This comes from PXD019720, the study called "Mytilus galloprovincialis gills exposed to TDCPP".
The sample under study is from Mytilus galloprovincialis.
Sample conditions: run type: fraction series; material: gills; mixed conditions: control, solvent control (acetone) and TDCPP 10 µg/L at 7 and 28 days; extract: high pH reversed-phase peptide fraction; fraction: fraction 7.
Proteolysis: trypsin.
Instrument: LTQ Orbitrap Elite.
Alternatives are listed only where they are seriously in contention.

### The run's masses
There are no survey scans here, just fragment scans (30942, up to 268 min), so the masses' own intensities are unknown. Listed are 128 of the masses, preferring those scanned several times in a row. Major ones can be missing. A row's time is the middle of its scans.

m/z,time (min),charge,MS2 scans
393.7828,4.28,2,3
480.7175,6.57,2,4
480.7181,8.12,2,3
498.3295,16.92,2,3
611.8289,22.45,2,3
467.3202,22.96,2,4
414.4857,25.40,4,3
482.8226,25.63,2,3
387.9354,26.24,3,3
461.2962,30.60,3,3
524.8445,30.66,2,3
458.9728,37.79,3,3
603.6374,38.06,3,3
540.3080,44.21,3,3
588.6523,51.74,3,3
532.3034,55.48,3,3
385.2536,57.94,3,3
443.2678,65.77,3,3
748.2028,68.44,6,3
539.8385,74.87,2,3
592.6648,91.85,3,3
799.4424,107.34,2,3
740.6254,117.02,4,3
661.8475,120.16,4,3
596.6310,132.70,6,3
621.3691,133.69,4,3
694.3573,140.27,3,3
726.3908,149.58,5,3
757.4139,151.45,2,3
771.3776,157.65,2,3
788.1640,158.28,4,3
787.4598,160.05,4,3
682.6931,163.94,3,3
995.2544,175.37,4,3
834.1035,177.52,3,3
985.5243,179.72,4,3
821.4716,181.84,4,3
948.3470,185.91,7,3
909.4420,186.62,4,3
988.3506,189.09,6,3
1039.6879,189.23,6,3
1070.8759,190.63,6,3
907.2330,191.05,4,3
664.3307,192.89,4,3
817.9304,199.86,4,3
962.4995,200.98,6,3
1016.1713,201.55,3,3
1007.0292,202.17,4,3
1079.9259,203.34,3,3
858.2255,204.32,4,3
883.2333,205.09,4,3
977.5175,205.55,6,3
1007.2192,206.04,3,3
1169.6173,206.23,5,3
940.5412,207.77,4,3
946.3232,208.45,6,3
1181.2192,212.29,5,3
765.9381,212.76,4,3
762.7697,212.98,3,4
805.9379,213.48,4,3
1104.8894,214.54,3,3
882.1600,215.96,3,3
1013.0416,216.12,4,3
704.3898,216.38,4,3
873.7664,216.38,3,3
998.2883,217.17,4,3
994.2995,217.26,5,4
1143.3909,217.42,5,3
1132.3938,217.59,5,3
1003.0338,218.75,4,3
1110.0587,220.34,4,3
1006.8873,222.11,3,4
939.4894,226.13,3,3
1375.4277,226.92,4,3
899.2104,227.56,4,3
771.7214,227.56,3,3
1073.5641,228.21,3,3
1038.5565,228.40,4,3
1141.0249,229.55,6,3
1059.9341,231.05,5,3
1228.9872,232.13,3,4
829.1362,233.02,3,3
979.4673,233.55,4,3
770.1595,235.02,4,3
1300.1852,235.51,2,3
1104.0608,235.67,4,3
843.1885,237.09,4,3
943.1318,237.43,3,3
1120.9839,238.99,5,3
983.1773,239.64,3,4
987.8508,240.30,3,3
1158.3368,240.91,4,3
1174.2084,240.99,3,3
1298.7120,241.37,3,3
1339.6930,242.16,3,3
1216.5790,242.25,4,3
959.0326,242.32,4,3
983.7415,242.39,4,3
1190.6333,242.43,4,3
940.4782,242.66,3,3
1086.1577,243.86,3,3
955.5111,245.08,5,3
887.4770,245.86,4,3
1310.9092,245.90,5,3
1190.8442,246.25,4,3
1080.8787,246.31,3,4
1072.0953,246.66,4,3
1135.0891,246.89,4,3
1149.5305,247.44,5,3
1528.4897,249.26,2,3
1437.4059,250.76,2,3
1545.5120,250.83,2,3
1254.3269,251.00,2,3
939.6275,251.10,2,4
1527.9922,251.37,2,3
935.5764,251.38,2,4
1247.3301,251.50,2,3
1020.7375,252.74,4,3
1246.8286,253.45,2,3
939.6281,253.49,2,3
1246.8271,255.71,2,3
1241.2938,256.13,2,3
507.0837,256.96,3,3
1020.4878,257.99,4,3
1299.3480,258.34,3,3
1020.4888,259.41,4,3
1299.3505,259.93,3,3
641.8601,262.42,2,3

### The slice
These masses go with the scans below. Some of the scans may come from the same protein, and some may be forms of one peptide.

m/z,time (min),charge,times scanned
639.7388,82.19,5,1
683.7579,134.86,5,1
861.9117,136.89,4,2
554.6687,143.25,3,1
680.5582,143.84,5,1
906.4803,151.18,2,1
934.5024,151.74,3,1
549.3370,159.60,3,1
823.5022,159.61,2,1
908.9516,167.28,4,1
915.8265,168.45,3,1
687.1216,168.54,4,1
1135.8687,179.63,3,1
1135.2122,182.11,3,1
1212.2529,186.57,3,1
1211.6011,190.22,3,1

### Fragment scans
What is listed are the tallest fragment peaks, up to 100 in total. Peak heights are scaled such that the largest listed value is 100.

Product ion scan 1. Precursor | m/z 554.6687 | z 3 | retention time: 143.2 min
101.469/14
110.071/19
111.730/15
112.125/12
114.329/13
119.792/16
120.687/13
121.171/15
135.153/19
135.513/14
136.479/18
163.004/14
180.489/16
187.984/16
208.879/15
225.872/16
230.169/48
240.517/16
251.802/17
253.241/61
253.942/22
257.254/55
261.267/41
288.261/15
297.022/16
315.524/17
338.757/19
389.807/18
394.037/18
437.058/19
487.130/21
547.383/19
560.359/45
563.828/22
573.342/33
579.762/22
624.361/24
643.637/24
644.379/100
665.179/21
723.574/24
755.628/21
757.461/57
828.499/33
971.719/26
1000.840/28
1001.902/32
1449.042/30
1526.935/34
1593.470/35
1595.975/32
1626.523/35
Labelled peaks: y3 +TM[Oxidation]K[TMT6plex] at 624.36, b3 +[TMT6plex]-EIT at 573.34, b4 +A at 644.38, b5 +L at 757.46, b6 +A at 828.50, y3-CH4SO at 560.36, cleaved tag at 230.17
Candidate sequences:
1. [TMT6plex]-EITALAPLTM[Oxidation]K[TMT6plex] | near certain

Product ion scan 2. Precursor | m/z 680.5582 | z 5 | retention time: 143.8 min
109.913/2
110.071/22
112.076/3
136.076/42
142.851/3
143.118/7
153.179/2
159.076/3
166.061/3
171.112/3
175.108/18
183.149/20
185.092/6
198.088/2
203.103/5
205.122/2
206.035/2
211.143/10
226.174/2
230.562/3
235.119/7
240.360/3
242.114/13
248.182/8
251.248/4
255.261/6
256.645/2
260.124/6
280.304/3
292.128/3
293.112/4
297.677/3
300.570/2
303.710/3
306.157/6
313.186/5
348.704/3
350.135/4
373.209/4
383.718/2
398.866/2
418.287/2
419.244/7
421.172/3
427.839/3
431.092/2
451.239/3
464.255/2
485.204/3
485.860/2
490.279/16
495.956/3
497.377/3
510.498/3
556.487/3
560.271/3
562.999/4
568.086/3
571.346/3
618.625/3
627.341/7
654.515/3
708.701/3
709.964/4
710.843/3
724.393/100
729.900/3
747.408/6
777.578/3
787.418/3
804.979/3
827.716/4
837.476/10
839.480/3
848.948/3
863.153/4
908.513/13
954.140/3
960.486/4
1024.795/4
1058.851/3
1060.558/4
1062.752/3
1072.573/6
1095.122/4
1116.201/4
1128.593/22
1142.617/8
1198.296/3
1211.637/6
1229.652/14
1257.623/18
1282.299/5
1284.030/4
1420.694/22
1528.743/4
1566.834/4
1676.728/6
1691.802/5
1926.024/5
Labelled peaks: y2 +MR at 306.16, y3 +I at 419.24, y4 +A at 490.28, y5 +H at 627.34, y6 +P at 724.39, y7 +L at 837.48, y8 +A at 908.51, y10 +GY at 1128.59, y11 +E at 1257.62, y12 +Y at 1420.69, y12^2 at 710.84, GI-CO internal at 143.12, TG internal at 159.08, GI internal at 171.11, PI-CO internal at 183.15, PI internal at 211.14, PH internal at 235.12, GYA internal at 292.13, YE internal at 293.11, YEG internal at 350.14, EGYA internal at 421.17, PIYEG internal at 560.27, imm(H) at 110.07, imm(Y) at 136.08
Candidate sequences:
1. [TMT6plex]-TTGIVLDSGDGVSHTVPIYEGYALPHAIMR | very likely

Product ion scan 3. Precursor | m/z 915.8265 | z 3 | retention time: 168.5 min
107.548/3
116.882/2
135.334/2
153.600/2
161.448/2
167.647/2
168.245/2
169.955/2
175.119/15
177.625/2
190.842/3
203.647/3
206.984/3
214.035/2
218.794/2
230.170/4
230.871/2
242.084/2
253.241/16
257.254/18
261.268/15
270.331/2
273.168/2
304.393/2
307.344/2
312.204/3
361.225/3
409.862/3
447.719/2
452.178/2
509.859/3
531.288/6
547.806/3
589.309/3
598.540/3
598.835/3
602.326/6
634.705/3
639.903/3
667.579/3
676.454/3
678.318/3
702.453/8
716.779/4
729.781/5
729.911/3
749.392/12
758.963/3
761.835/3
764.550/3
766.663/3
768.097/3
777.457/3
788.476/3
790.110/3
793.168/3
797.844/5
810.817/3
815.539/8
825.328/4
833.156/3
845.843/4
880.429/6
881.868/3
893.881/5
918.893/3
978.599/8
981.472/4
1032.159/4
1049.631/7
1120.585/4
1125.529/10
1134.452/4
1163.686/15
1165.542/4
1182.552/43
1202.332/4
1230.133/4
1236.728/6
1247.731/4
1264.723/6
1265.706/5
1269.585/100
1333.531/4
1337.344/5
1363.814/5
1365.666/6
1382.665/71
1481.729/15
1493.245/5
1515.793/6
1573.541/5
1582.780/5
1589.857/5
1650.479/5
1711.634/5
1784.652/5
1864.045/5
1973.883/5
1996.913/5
Labelled peaks: y1 +R at 175.12, y5 at 531.29, y6 +A at 602.33, y7 +F at 749.39, y8 +M at 880.43, y9 +T at 981.47, y11 +GS at 1125.53, y12 +G at 1182.55, y13 +S at 1269.59, y14 +L at 1382.67, y15 +V at 1481.73, y16 +T at 1582.78, b2 +[TMT6plex]-K[TMT6plex]D at 702.45, b3 +L at 815.54, b4 +Y at 978.60, b5 +A at 1049.63, b6 +N at 1163.69, b7 +T at 1264.72, b8 +V at 1363.81, y12-NH3 at 1165.54, a7 at 1236.73, cleaved tag at 230.17
Candidate sequences:
1. [TMT6plex]-K[TMT6plex]DLYANTVLSGGSTMFAGIADR | near certain

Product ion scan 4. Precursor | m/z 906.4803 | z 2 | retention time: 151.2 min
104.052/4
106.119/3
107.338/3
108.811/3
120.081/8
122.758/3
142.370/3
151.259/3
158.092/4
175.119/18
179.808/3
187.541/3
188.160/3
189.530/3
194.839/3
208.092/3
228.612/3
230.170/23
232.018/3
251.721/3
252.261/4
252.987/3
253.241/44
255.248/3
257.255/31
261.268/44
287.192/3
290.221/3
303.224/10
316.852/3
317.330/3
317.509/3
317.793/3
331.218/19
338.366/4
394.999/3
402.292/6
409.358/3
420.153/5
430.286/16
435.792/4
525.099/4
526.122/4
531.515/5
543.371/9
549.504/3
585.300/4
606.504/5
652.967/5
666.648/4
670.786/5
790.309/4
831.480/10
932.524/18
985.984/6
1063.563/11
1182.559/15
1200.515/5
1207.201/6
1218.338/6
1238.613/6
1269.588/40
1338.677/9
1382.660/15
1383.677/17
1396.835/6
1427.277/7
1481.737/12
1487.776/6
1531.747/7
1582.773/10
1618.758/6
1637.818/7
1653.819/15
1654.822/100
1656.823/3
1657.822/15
Against scan 3, this peptide measures about 933.51 Da lighter. Recurring here: scan 3's y1, y12, y13, y14 and y15. Moved by the same mass: that scan's b7 to 331.22 (b1 here).
Labelled peaks: y1 +R at 175.12, y12 at 1182.56, y13 +S at 1269.59, y14 +L at 1382.66, y15 +V at 1481.74, b1 +[TMT6plex]-T at 331.22, b2 +V at 430.29, b3 +L at 543.37, b7 at 831.48, b8 +T at 932.52, b9 +M at 1063.56, b12 +FAG at 1338.68, b15 +IAD at 1637.82, y1-NH3 at 158.09, y6-NH3 at 585.30, a1 at 303.22, a2 at 402.29, imm(M) at 104.05, imm(F) at 120.08, cleaved tag at 230.17
Candidate sequences:
1. [TMT6plex]-TVLSGGSTMFAGIADR | near certain

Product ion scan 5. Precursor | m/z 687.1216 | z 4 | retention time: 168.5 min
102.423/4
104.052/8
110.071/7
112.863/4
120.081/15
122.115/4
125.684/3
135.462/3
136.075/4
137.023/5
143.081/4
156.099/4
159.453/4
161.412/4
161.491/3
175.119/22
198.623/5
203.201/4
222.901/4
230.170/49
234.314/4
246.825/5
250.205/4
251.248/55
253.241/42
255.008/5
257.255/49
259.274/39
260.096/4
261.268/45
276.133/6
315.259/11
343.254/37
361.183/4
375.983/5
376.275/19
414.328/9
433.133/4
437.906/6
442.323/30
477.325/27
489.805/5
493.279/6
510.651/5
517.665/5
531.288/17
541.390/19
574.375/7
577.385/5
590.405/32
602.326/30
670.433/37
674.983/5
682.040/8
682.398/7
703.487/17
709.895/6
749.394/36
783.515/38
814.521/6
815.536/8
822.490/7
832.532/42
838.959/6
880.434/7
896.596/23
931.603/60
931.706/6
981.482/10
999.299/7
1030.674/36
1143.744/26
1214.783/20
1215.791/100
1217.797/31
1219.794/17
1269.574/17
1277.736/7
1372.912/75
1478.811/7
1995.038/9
Same neutral mass as scan 3, at another charge and at about the same time. Shared peaks include scan 3's b3, y1, y5, y6, y7, y8 and y9.
Labelled peaks: y1 +R at 175.12, y3 +AD at 361.18, y5 +GI at 531.29, y6 +A at 602.33, y7 +F at 749.39, y8 +M at 880.43, y9 +T at 981.48, b3 +[TMT6plex]-K[TMT6plex]DL at 815.54, b4^2 +Y at 489.81, b8^2 at 682.40, imm(M) at 104.05, imm(F) at 120.08, imm(Y) at 136.08, cleaved tag at 230.17
Candidate sequences:
1. [TMT6plex]-K[TMT6plex]DLYANTVLSGGSTMFAGIADR | very likely

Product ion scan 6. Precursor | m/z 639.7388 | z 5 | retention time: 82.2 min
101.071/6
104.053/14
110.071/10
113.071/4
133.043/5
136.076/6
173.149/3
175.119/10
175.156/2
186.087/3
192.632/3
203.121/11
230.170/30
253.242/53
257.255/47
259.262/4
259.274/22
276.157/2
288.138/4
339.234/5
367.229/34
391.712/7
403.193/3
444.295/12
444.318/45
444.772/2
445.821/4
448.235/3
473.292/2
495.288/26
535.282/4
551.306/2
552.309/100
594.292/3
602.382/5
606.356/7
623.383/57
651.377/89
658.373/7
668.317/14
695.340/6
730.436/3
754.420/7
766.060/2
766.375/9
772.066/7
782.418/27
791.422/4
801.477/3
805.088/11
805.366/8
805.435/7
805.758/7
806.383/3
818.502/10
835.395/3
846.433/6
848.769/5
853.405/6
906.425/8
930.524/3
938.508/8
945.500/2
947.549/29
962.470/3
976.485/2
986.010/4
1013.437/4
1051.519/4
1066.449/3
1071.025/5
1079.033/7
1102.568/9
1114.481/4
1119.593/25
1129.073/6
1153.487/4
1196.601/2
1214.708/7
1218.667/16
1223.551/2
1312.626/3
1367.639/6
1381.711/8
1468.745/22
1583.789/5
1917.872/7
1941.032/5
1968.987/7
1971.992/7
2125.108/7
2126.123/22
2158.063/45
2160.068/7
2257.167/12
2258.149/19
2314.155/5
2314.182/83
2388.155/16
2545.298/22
Labelled peaks: y1 +R at 175.12, y5 at 818.50, y6 +E at 947.55, y8 +GD at 1119.59, y9 +V at 1218.67, y12 +DSY at 1583.79, y13 +K[TMT6plex] at 1941.03, y15 +GQ at 2126.12, y16 +M at 2257.17, y17 +G at 2314.18, y17^3 at 772.07, y18^3 +V at 805.09, y19^3 +M at 848.77, b1 +[TMT6plex]-H at 367.23, b2 +Q at 495.29, b3 +G at 552.31, b4 +V at 651.38, b5 +M at 782.42, b5^2 at 391.71, b7 +VG at 938.51, b8^2 +M at 535.28, y3-NH3 at 602.38, y4-NH3 at 730.44, y5-NH3 at 801.48, y6-NH3 at 930.52, y8-NH3 at 1102.57, a1 at 339.23, a4 at 623.38, a5 at 754.42, QG internal at 186.09, GVM internal at 288.14, K[TMT6plex]D internal at 473.29, GQK[TMT6plex]D internal at 658.37, imm(Q) at 101.07, imm(M) at 104.05, imm(H) at 110.07, imm(Y) at 136.08, cleaved tag at 230.17
Candidate sequences:
1. [TMT6plex]-HQGVMVGMGQK[TMT6plex]DSYVGDEAQSK[TMT6plex]R | near certain

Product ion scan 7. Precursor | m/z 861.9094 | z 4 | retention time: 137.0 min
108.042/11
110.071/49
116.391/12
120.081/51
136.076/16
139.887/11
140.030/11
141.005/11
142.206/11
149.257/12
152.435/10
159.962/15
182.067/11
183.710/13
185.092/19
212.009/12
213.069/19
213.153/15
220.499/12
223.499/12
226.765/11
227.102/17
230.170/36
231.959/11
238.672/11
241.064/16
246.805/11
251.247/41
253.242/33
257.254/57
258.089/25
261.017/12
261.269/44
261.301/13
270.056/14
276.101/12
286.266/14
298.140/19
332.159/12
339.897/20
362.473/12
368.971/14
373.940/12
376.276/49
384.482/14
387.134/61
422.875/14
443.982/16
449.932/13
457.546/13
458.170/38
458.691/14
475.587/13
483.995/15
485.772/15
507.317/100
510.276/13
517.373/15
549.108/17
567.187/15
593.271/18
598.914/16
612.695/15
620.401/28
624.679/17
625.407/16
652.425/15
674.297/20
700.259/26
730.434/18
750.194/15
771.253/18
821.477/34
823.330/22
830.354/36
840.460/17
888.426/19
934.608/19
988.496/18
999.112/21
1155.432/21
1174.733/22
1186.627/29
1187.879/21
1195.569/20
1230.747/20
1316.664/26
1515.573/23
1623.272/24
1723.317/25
Labelled peaks: y1 +K[TMT6plex] at 376.28, y2 +M at 507.32, y3 +I at 620.40, y5 +NS at 821.48, y8 +TTY at 1186.63, b2 +C[Carbamidomethyl]P at 258.09, b3 +E at 387.13, b4 +A at 458.17, b7 +MLQ at 830.35, PEA internal at 298.14, PSF internal at 332.16, imm(H) at 110.07, imm(F) at 120.08, imm(Y) at 136.08, cleaved tag at 230.17
Candidate sequences:
1. C[Carbamidomethyl]PEAMLQPSFLGM[Oxidation]ESQGLHETTYNSIMK[TMT6plex] | toss-up
2. C[Carbamidomethyl]PEAMLQP[Oxidation]SFLGMESQGLHETTYNSIMK[TMT6plex] | long shot
The peaks do not settle the modification site.

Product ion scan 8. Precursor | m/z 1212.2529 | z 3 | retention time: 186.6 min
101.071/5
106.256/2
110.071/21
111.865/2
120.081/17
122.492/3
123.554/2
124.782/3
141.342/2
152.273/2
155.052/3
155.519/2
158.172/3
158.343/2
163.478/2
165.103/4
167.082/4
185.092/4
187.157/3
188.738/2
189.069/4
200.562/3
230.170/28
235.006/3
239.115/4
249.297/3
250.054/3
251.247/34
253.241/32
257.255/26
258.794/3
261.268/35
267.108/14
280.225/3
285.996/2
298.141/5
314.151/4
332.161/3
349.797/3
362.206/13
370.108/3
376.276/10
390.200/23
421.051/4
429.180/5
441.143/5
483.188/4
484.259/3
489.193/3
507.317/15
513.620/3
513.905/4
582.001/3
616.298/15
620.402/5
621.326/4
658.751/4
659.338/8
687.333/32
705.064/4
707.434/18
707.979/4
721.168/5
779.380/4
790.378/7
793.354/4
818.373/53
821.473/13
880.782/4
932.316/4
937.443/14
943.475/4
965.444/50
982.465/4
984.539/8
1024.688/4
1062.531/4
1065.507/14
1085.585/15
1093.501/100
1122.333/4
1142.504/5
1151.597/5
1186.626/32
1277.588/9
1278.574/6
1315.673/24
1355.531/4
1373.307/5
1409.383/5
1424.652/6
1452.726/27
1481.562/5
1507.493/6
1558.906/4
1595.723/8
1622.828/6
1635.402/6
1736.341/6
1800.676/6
Labelled peaks: y1 +K[TMT6plex] at 376.28, y2 +M at 507.32, y3 +I at 620.40, y4 +S at 707.43, y5 +N at 821.47, y6 +Y at 984.54, y7 +T at 1085.59, y8 +T at 1186.63, y9 +E at 1315.67, y10 +H at 1452.73, y12 +GL at 1622.83, b1 +[TMT6plex]-C[Carbamidomethyl] at 390.20, b3 +PE at 616.30, b4 +A at 687.33, b5 +M at 818.37, b6 +F at 965.44, b7 +Q at 1093.50, b9 +PS at 1277.59, b10 +F at 1424.65, y6-NH3^2 at 484.26, a1 at 362.21, a4 at 659.34, a5 at 790.38, a6 at 937.44, a7 at 1065.51, PS-H2O internal at 167.08, PS internal at 185.09, GM internal at 189.07, HE-CO internal at 239.12, HE internal at 267.11, PEA internal at 298.14, PSF-H2O internal at 314.15, PSF internal at 332.16, PEAM internal at 429.18, imm(Q) at 101.07, imm(H) at 110.07, imm(F) at 120.08, cleaved tag at 230.17
Candidate sequences:
1. [TMT6plex]-C[Carbamidomethyl]PEAMFQPSFLGMESAGLHETTYNSIMK[TMT6plex] | near certain

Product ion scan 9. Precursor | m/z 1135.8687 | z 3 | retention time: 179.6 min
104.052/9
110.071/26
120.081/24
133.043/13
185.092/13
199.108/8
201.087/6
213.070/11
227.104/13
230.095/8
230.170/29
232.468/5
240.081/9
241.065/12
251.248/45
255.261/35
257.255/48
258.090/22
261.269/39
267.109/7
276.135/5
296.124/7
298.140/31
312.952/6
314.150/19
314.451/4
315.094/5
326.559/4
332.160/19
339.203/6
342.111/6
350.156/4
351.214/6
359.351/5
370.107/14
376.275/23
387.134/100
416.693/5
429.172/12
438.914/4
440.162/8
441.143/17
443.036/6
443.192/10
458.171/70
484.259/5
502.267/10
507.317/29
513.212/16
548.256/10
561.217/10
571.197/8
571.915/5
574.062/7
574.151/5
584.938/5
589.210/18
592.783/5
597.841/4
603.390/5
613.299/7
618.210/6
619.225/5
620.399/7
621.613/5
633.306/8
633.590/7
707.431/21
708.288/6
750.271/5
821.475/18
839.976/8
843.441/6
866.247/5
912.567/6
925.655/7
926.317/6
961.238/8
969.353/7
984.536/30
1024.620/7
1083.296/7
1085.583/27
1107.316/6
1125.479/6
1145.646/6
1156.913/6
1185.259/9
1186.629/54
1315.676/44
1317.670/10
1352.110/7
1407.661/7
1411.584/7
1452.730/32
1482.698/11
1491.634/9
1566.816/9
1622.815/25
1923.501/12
Compared with scan 8, the neutral mass is about 229.15 Da lighter. Shared peaks include that scan's y3, y4, y5, y6, y7, y8, y9 and y10. Moved by the same mass: that scan's b4 to 458.17, b5 to 589.21.
Labelled peaks: y1 +K[TMT6plex] at 376.28, y2 +M at 507.32, y3 +I at 620.40, y4 +S at 707.43, y5 +N at 821.48, y6 +Y at 984.54, y7 +T at 1085.58, y8 +T at 1186.63, y9 +E at 1315.68, y10 +H at 1452.73, b2 +C[Carbamidomethyl]P at 258.09, b3 +E at 387.13, b4 +A at 458.17, b5 +M at 589.21, y6-NH3^2 at 484.26, b2-H2O at 240.08, b4-H2O at 440.16, b5-H2O at 571.20, a1 at 133.04, a2 at 230.10, a5 at 561.22, PS internal at 185.09, PE-CO internal at 199.11, EA internal at 201.09, PE internal at 227.10, HE internal at 267.11, FQ internal at 276.14, PEA internal at 298.14, PSF-H2O internal at 314.15, PSF internal at 332.16, AMF internal at 350.16, PSFLG internal at 502.27, PSFLGM internal at 633.31, imm(M) at 104.05, imm(H) at 110.07, imm(F) at 120.08, cleaved tag at 230.17
Candidate sequences:
1. C[Carbamidomethyl]PEAMFQPSFLGMESAGLHETTYNSIMK[TMT6plex] | near certain

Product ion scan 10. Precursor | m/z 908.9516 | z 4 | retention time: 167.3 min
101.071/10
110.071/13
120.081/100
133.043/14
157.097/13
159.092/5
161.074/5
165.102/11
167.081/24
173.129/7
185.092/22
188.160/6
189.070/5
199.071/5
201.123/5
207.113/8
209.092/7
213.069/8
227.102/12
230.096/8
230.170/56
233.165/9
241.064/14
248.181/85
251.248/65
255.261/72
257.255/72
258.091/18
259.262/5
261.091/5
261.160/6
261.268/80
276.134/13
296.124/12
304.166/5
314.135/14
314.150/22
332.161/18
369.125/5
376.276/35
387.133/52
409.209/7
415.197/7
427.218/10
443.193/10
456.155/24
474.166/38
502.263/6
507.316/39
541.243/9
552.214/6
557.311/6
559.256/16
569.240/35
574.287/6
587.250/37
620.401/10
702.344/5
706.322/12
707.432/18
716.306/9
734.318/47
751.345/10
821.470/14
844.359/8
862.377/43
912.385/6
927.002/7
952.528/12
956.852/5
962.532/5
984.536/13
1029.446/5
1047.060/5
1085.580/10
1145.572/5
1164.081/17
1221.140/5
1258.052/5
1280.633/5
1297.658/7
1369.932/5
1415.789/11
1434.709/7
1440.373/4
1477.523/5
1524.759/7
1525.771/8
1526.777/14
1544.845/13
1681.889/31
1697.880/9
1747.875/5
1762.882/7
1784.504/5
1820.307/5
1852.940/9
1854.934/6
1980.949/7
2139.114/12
Labelled peaks: y1 +K[TMT6plex] at 376.28, y2 +M at 507.32, y3 +I at 620.40, y4 +S at 707.43, y5 +N at 821.47, y6 +Y at 984.54, y7 +T at 1085.58, y9-H2O at 1297.66, imm(Q) at 101.07, imm(H) at 110.07, imm(F) at 120.08, imm(C(cam)) at 133.04, cleaved tag at 230.17
Candidate sequences:
1. [TMT6plex]-C[Carbamidomethyl]PESLFQPSFLGMESAGIHETTYNSIMK[TMT6plex] | very likely

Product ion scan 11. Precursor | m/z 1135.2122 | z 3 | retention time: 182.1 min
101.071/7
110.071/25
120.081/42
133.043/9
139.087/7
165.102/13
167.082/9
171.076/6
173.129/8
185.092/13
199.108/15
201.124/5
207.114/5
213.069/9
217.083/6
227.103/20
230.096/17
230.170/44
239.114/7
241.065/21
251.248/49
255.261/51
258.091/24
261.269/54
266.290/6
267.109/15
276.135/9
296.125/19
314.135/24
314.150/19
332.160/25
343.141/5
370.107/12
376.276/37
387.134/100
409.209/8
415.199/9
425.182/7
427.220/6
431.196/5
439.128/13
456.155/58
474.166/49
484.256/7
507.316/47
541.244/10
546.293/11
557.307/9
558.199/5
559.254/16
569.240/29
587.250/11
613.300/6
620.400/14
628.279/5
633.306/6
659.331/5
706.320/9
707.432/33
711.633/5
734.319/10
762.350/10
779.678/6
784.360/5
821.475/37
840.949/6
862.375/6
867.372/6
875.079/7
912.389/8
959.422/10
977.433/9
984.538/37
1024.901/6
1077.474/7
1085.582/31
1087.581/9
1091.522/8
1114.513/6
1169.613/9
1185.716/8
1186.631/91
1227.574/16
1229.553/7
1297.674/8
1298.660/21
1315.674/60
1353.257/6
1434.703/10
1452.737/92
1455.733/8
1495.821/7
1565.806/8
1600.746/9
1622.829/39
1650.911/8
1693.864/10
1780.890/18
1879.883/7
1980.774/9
Against scan 10, the neutral mass is about 229.16 Da lighter. Recurring here: scan 10's y1, y2, y3, y4, y5, y6 and y7.
Labelled peaks: y1 +K[TMT6plex] at 376.28, y2 +M at 507.32, y3 +I at 620.40, y4 +S at 707.43, y5 +N at 821.48, y6 +Y at 984.54, y7 +T at 1085.58, y8 +T at 1186.63, y9 +E at 1315.67, y10 +H at 1452.74, y11 +I at 1565.81, y12 +G at 1622.83, y13 +A at 1693.86, b2 +C[Carbamidomethyl]P at 258.09, b3 +E at 387.13, b4 +S at 474.17, b5 +L at 587.25, b6 +F at 734.32, b7 +Q at 862.38, b8 +P at 959.42, y6-NH3^2 at 484.26, y8-NH3 at 1169.61, y9-H2O at 1297.67, y9-NH3 at 1298.66, b4-H2O at 456.16, b5-H2O at 569.24, a1 at 133.04, a2 at 230.10, a5 at 559.25, a6 at 706.32, PS-H2O internal at 167.08, SL-CO internal at 173.13, PS internal at 185.09, PE-CO internal at 199.11, SL internal at 201.12, ES internal at 217.08, PE internal at 227.10, HE-CO internal at 239.11, HE internal at 267.11, FQ internal at 276.14, PES-H2O internal at 296.13, PES internal at 314.14, PSF-H2O internal at 314.15, PSF internal at 332.16, PESL internal at 427.22, LGME internal at 431.20, PSFLGM internal at 633.31, imm(Q) at 101.07, imm(H) at 110.07, imm(F) at 120.08, cleaved tag at 230.17
Candidate sequences:
1. C[Carbamidomethyl]PESLFQPSFLGMESAGIHETTYNSIMK[TMT6plex] | near certain

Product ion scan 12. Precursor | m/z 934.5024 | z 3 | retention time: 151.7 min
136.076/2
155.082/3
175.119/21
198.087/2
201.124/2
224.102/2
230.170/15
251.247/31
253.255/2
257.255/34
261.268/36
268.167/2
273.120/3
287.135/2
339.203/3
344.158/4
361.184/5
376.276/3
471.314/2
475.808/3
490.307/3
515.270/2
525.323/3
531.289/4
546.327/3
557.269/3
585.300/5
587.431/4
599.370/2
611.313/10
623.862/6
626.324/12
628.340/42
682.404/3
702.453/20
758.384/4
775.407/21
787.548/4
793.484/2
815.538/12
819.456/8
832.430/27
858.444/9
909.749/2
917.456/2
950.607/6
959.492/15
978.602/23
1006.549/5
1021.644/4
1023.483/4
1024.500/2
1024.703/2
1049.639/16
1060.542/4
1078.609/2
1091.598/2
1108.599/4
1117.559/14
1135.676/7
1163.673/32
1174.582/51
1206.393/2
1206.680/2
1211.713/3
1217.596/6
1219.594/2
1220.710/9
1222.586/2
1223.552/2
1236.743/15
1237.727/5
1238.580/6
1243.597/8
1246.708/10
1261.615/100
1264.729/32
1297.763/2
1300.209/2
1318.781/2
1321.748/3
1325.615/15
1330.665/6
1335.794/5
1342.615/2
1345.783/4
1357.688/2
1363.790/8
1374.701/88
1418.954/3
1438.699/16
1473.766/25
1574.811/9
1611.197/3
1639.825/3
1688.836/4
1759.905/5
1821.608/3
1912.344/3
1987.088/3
Labelled peaks: y1 +R at 175.12, y3 +AD at 361.18, y5 +GI at 531.29, y6 +P at 628.34, y7 +F at 775.41, y9 +TM[Oxidation] at 1023.48, y12 +GGT at 1238.58, y13 +S at 1325.62, y14 +L at 1438.70, b1 +[TMT6plex]-K[TMT6plex] at 587.43, b2 +D at 702.45, b3 +L at 815.54, b4 +Y at 978.60, b5 +A at 1049.64, b5^2 at 525.32, b6 +N at 1163.67, b7 +T at 1264.73, b8 +V at 1363.79, b8^2 at 682.40, y2-NH3 at 273.12, y3-NH3 at 344.16, y6-NH3 at 611.31, y7-NH3 at 758.38, y8-CH4SO at 858.44, y9-CH4SO at 959.49, y10-CH4SO at 1060.54, y11-CH4SO at 1117.56, y12-CH4SO at 1174.58, y13-CH4SO at 1261.62, y14-CH4SO at 1374.70, y15-CH4SO at 1473.77, y16-CH4SO at 1574.81, y18-CH4SO at 1759.91, b7-H2O at 1246.71, b7-H2O^2 at 623.86, b8-H2O at 1345.78, a3 at 787.55, a4 at 950.61, a5 at 1021.64, a8 at 1335.79, PGI internal at 268.17, ANT internal at 287.14, PGIA internal at 339.20, imm(Y) at 136.08, cleaved tag at 230.17
Candidate sequences:
1. [TMT6plex]-K[TMT6plex]DLYANTVLSGGTTM[Oxidation]FPGIADR | near certain

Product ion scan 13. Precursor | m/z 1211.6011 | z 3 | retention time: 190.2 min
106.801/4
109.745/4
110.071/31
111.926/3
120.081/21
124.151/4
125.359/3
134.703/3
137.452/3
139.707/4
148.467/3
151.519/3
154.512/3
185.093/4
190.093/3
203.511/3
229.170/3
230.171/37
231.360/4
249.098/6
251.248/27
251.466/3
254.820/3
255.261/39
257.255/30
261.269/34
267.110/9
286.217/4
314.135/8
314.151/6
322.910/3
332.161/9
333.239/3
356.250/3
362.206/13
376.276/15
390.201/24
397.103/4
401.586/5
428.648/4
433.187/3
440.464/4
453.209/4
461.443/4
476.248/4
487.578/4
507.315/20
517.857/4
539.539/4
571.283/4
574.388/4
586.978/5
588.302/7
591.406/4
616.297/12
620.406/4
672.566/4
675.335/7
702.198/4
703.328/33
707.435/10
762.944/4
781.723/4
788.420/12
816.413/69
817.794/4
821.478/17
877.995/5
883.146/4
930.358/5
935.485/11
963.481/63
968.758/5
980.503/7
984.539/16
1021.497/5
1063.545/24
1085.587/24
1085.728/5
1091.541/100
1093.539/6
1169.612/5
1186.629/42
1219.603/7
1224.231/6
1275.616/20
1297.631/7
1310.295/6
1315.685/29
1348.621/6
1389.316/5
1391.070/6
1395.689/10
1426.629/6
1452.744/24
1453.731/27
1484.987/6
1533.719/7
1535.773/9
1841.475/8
The same neutral mass as scan 10, at another charge, but 23 min later. The peaks in common include scan 10's y1, y2, y3, y4, y5, y6 and y7.
Labelled peaks: y1 +K[TMT6plex] at 376.28, y2 +M at 507.32, y3 +I at 620.41, y4 +S at 707.44, y5 +N at 821.48, y6 +Y at 984.54, y7 +T at 1085.59, y8 +T at 1186.63, y9 +E at 1315.69, y10 +H at 1452.74, b1 +[TMT6plex]-C[Carbamidomethyl] at 390.20, b3 +PE at 616.30, b4 +S at 703.33, b5 +L at 816.41, b6 +F at 963.48, b7 +Q at 1091.54, b9 +PS at 1275.62, b11 +FL at 1535.77, y8-NH3 at 1169.61, a1 at 362.21, a3 at 588.30, a4 at 675.34, a5 at 788.42, a6 at 935.49, a7 at 1063.55, PS internal at 185.09, HE-H2O internal at 249.10, HE internal at 267.11, PES internal at 314.14, PSF-H2O internal at 314.15, PSF internal at 332.16, SLFQ internal at 476.25, imm(H) at 110.07, imm(F) at 120.08, cleaved tag at 230.17
Candidate sequences:
1. [TMT6plex]-C[Carbamidomethyl]PESLFQPSFLGMESAGIHETTYNSIMK[TMT6plex] | near certain

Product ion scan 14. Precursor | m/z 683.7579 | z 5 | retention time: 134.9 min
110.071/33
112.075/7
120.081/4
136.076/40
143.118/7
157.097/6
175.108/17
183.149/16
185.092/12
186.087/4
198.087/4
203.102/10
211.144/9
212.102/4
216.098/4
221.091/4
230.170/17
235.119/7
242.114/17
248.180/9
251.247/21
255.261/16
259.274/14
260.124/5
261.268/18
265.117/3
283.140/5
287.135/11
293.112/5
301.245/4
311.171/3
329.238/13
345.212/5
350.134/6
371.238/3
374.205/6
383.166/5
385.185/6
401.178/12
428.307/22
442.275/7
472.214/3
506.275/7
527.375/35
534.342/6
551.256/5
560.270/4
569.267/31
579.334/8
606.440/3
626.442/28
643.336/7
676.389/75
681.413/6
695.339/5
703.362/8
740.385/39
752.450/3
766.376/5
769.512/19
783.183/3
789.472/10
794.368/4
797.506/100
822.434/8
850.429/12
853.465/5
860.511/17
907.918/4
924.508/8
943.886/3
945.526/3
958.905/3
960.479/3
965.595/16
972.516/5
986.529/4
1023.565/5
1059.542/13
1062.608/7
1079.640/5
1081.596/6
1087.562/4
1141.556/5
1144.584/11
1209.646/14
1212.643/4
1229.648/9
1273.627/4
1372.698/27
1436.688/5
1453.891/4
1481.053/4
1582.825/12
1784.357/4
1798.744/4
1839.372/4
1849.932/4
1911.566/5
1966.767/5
Relative to scan 2, the neutral mass is about 16.00 Da heavier. Shifted by that mass: scan 2's y4 to 506.28, y5 to 643.34, y6 to 740.39, y7 to 853.47, y8 to 924.51.
Labelled peaks: y4 at 506.28, y5 +H at 643.34, y6 +P at 740.39, y7 +L at 853.47, y8 +A at 924.51, y9 +Y at 1087.56, y10 +G at 1144.58, y11 +E at 1273.63, y12 +Y at 1436.69, y3-CH4SO at 371.24, y4-CH4SO at 442.28, y5-CH4SO at 579.33, y6-CH4SO at 676.39, y7-CH4SO at 789.47, y9-CH4SO at 1023.57, y12-CH4SO at 1372.70, y13-H2O^2 at 766.38, y14-CH4SO at 1582.83, imm(H) at 110.07, imm(Y) at 136.08, cleaved tag at 230.17
Candidate sequences:
1. [TMT6plex]-TTGIVLDSGDGVSHTVPIYEGYALPHAIM[Oxidation]R | very likely

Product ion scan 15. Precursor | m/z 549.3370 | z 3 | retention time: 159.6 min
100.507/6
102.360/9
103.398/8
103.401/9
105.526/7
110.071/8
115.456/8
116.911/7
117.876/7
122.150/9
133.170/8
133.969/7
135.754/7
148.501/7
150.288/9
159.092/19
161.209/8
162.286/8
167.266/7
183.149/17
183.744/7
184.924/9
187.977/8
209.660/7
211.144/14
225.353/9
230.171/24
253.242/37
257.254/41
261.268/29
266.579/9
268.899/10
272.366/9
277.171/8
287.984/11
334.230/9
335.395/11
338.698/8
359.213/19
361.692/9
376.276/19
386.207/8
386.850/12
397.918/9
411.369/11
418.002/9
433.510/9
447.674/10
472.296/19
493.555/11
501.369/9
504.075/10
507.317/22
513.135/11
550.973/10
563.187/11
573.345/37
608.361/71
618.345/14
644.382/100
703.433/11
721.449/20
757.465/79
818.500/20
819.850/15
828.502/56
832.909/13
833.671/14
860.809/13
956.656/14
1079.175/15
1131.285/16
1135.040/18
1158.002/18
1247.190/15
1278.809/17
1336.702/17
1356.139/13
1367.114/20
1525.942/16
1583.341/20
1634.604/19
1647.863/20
Against scan 1, this peptide measures about 16.00 Da lighter. Shared peaks include scan 1's b3, b4, b5 and b6. Shifted by that mass: that scan's y3 to 608.36.
Labelled peaks: y1 +K[TMT6plex] at 376.28, y2 +M at 507.32, y3 +T at 608.36, y4 +L at 721.45, y5 +P at 818.50, b1 +[TMT6plex]-E at 359.21, b2 +I at 472.30, b3 +T at 573.35, b4 +A at 644.38, b5 +L at 757.47, b6 +A at 828.50, y4-H2O at 703.43, cleaved tag at 230.17
Candidate sequences:
1. [TMT6plex]-EITALAPLTMK[TMT6plex] | near certain

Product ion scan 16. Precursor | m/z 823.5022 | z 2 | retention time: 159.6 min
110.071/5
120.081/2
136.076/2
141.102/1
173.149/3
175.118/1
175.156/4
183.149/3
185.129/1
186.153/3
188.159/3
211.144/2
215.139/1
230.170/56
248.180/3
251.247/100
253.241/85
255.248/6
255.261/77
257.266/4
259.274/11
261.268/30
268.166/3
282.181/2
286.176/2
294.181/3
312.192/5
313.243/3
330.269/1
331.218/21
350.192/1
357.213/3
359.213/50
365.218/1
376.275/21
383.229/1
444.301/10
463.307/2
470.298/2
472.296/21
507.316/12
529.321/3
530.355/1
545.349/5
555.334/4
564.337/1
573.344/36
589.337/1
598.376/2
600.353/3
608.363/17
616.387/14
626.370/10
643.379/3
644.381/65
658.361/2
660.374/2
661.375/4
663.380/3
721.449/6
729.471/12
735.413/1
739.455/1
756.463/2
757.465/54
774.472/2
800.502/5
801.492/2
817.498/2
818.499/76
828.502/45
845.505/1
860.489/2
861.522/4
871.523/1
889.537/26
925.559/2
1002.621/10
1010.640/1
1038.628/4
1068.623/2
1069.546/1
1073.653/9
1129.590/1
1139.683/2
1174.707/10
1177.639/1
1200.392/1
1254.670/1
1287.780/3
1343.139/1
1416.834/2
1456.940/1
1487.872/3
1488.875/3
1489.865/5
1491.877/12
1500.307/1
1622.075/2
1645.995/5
Same neutral mass as scan 15, at another charge and at about the same time. Shared peaks include scan 15's b4, b5, b6, y1, y2, y3, y4 and y5.
Labelled peaks: y1 +K[TMT6plex] at 376.28, y2 +M at 507.32, y3 +T at 608.36, y4 +L at 721.45, y5 +P at 818.50, y6 +A at 889.54, y7 +L at 1002.62, y8 +A at 1073.65, y9 +T at 1174.71, y10 +I at 1287.78, b1 +[TMT6plex]-E at 359.21, b2 +I at 472.30, b3 +T at 573.34, b4 +A at 644.38, b5 +L at 757.47, b6 +A at 828.50, b7 +P at 925.56, b9 +LT at 1139.68, y6-H2O at 871.52, b3-H2O at 555.33, b4-H2O at 626.37, b5-H2O at 739.46, a1 at 331.22, a2 at 444.30, a3 at 545.35, a4 at 616.39, a5 at 729.47, a6 at 800.50, precursor at 1646.00, PL-CO internal at 183.15, AL internal at 185.13, PL internal at 211.14, IT internal at 215.14, ITA-H2O internal at 268.17, LAP internal at 282.18, ITA internal at 286.18, PLT-H2O internal at 294.18, PLT internal at 312.19, TALA internal at 357.21, APLT internal at 383.23, cleaved tag at 230.17
Candidate sequences:
1. [TMT6plex]-EITALAPLTMK[TMT6plex] | near certain

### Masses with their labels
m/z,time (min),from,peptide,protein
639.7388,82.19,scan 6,[TMT6plex]-HQGVMVGMGQK[TMT6plex]DSYVGDEAQSK[TMT6plex]R,Actin (A0A8B6GYR0)
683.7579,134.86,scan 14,[TMT6plex]-TTGIVLDSGDGVSHTVPIYEGYALPHAIM[Oxidation]R,Actin (A0A8B6GYR0)
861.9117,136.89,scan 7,C[Carbamidomethyl]PEAMLQPSFLGM[Oxidation]ESQGLHETTYNSIMK[TMT6plex] (site uncertain),a variant or close relative of Actin (A0A8B6GYR0)
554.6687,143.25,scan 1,[TMT6plex]-EITALAPLTM[Oxidation]K[TMT6plex],a variant or close relative of Actin (A0A8B6GYR0)
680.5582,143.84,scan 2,[TMT6plex]-TTGIVLDSGDGVSHTVPIYEGYALPHAIMR,Actin (A0A8B6GYR0)
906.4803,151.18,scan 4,[TMT6plex]-TVLSGGSTMFAGIADR,a variant or close relative of Actin (A0A8B6GYR0)
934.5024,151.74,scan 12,[TMT6plex]-K[TMT6plex]DLYANTVLSGGTTM[Oxidation]FPGIADR,a variant or close relative of Actin (A0A8B6GYR0)
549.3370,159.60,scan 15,[TMT6plex]-EITALAPLTMK[TMT6plex],a variant or close relative of Actin (A0A8B6GYR0)
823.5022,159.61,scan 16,[TMT6plex]-EITALAPLTMK[TMT6plex],a variant or close relative of Actin (A0A8B6GYR0)
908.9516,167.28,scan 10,[TMT6plex]-C[Carbamidomethyl]PESLFQPSFLGMESAGIHETTYNSIMK[TMT6plex],a variant or close relative of Actin (A0A8B6GYR0)
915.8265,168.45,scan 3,[TMT6plex]-K[TMT6plex]DLYANTVLSGGSTMFAGIADR,a variant or close relative of Actin (A0A8B6GYR0)
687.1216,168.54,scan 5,[TMT6plex]-K[TMT6plex]DLYANTVLSGGSTMFAGIADR,a variant or close relative of Actin (A0A8B6GYR0)
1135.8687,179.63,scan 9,C[Carbamidomethyl]PEAMFQPSFLGMESAGLHETTYNSIMK[TMT6plex],a variant or close relative of Actin (A0A8B6GYR0)
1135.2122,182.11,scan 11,C[Carbamidomethyl]PESLFQPSFLGMESAGIHETTYNSIMK[TMT6plex],a variant or close relative of Actin (A0A8B6GYR0)
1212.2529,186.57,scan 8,[TMT6plex]-C[Carbamidomethyl]PEAMFQPSFLGMESAGLHETTYNSIMK[TMT6plex],a variant or close relative of Actin (A0A8B6GYR0)
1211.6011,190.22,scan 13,[TMT6plex]-C[Carbamidomethyl]PESLFQPSFLGMESAGIHETTYNSIMK[TMT6plex],a variant or close relative of Actin (A0A8B6GYR0)

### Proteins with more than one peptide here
- Scans 1, 2, 3, 4, 5, 6, 7, 8, 9, 10, 11, 12, 13, 14, 15 and 16: 9 peptides of Actin (MGAL_10B092169A, A0A8B6GYR0) or of its close relatives.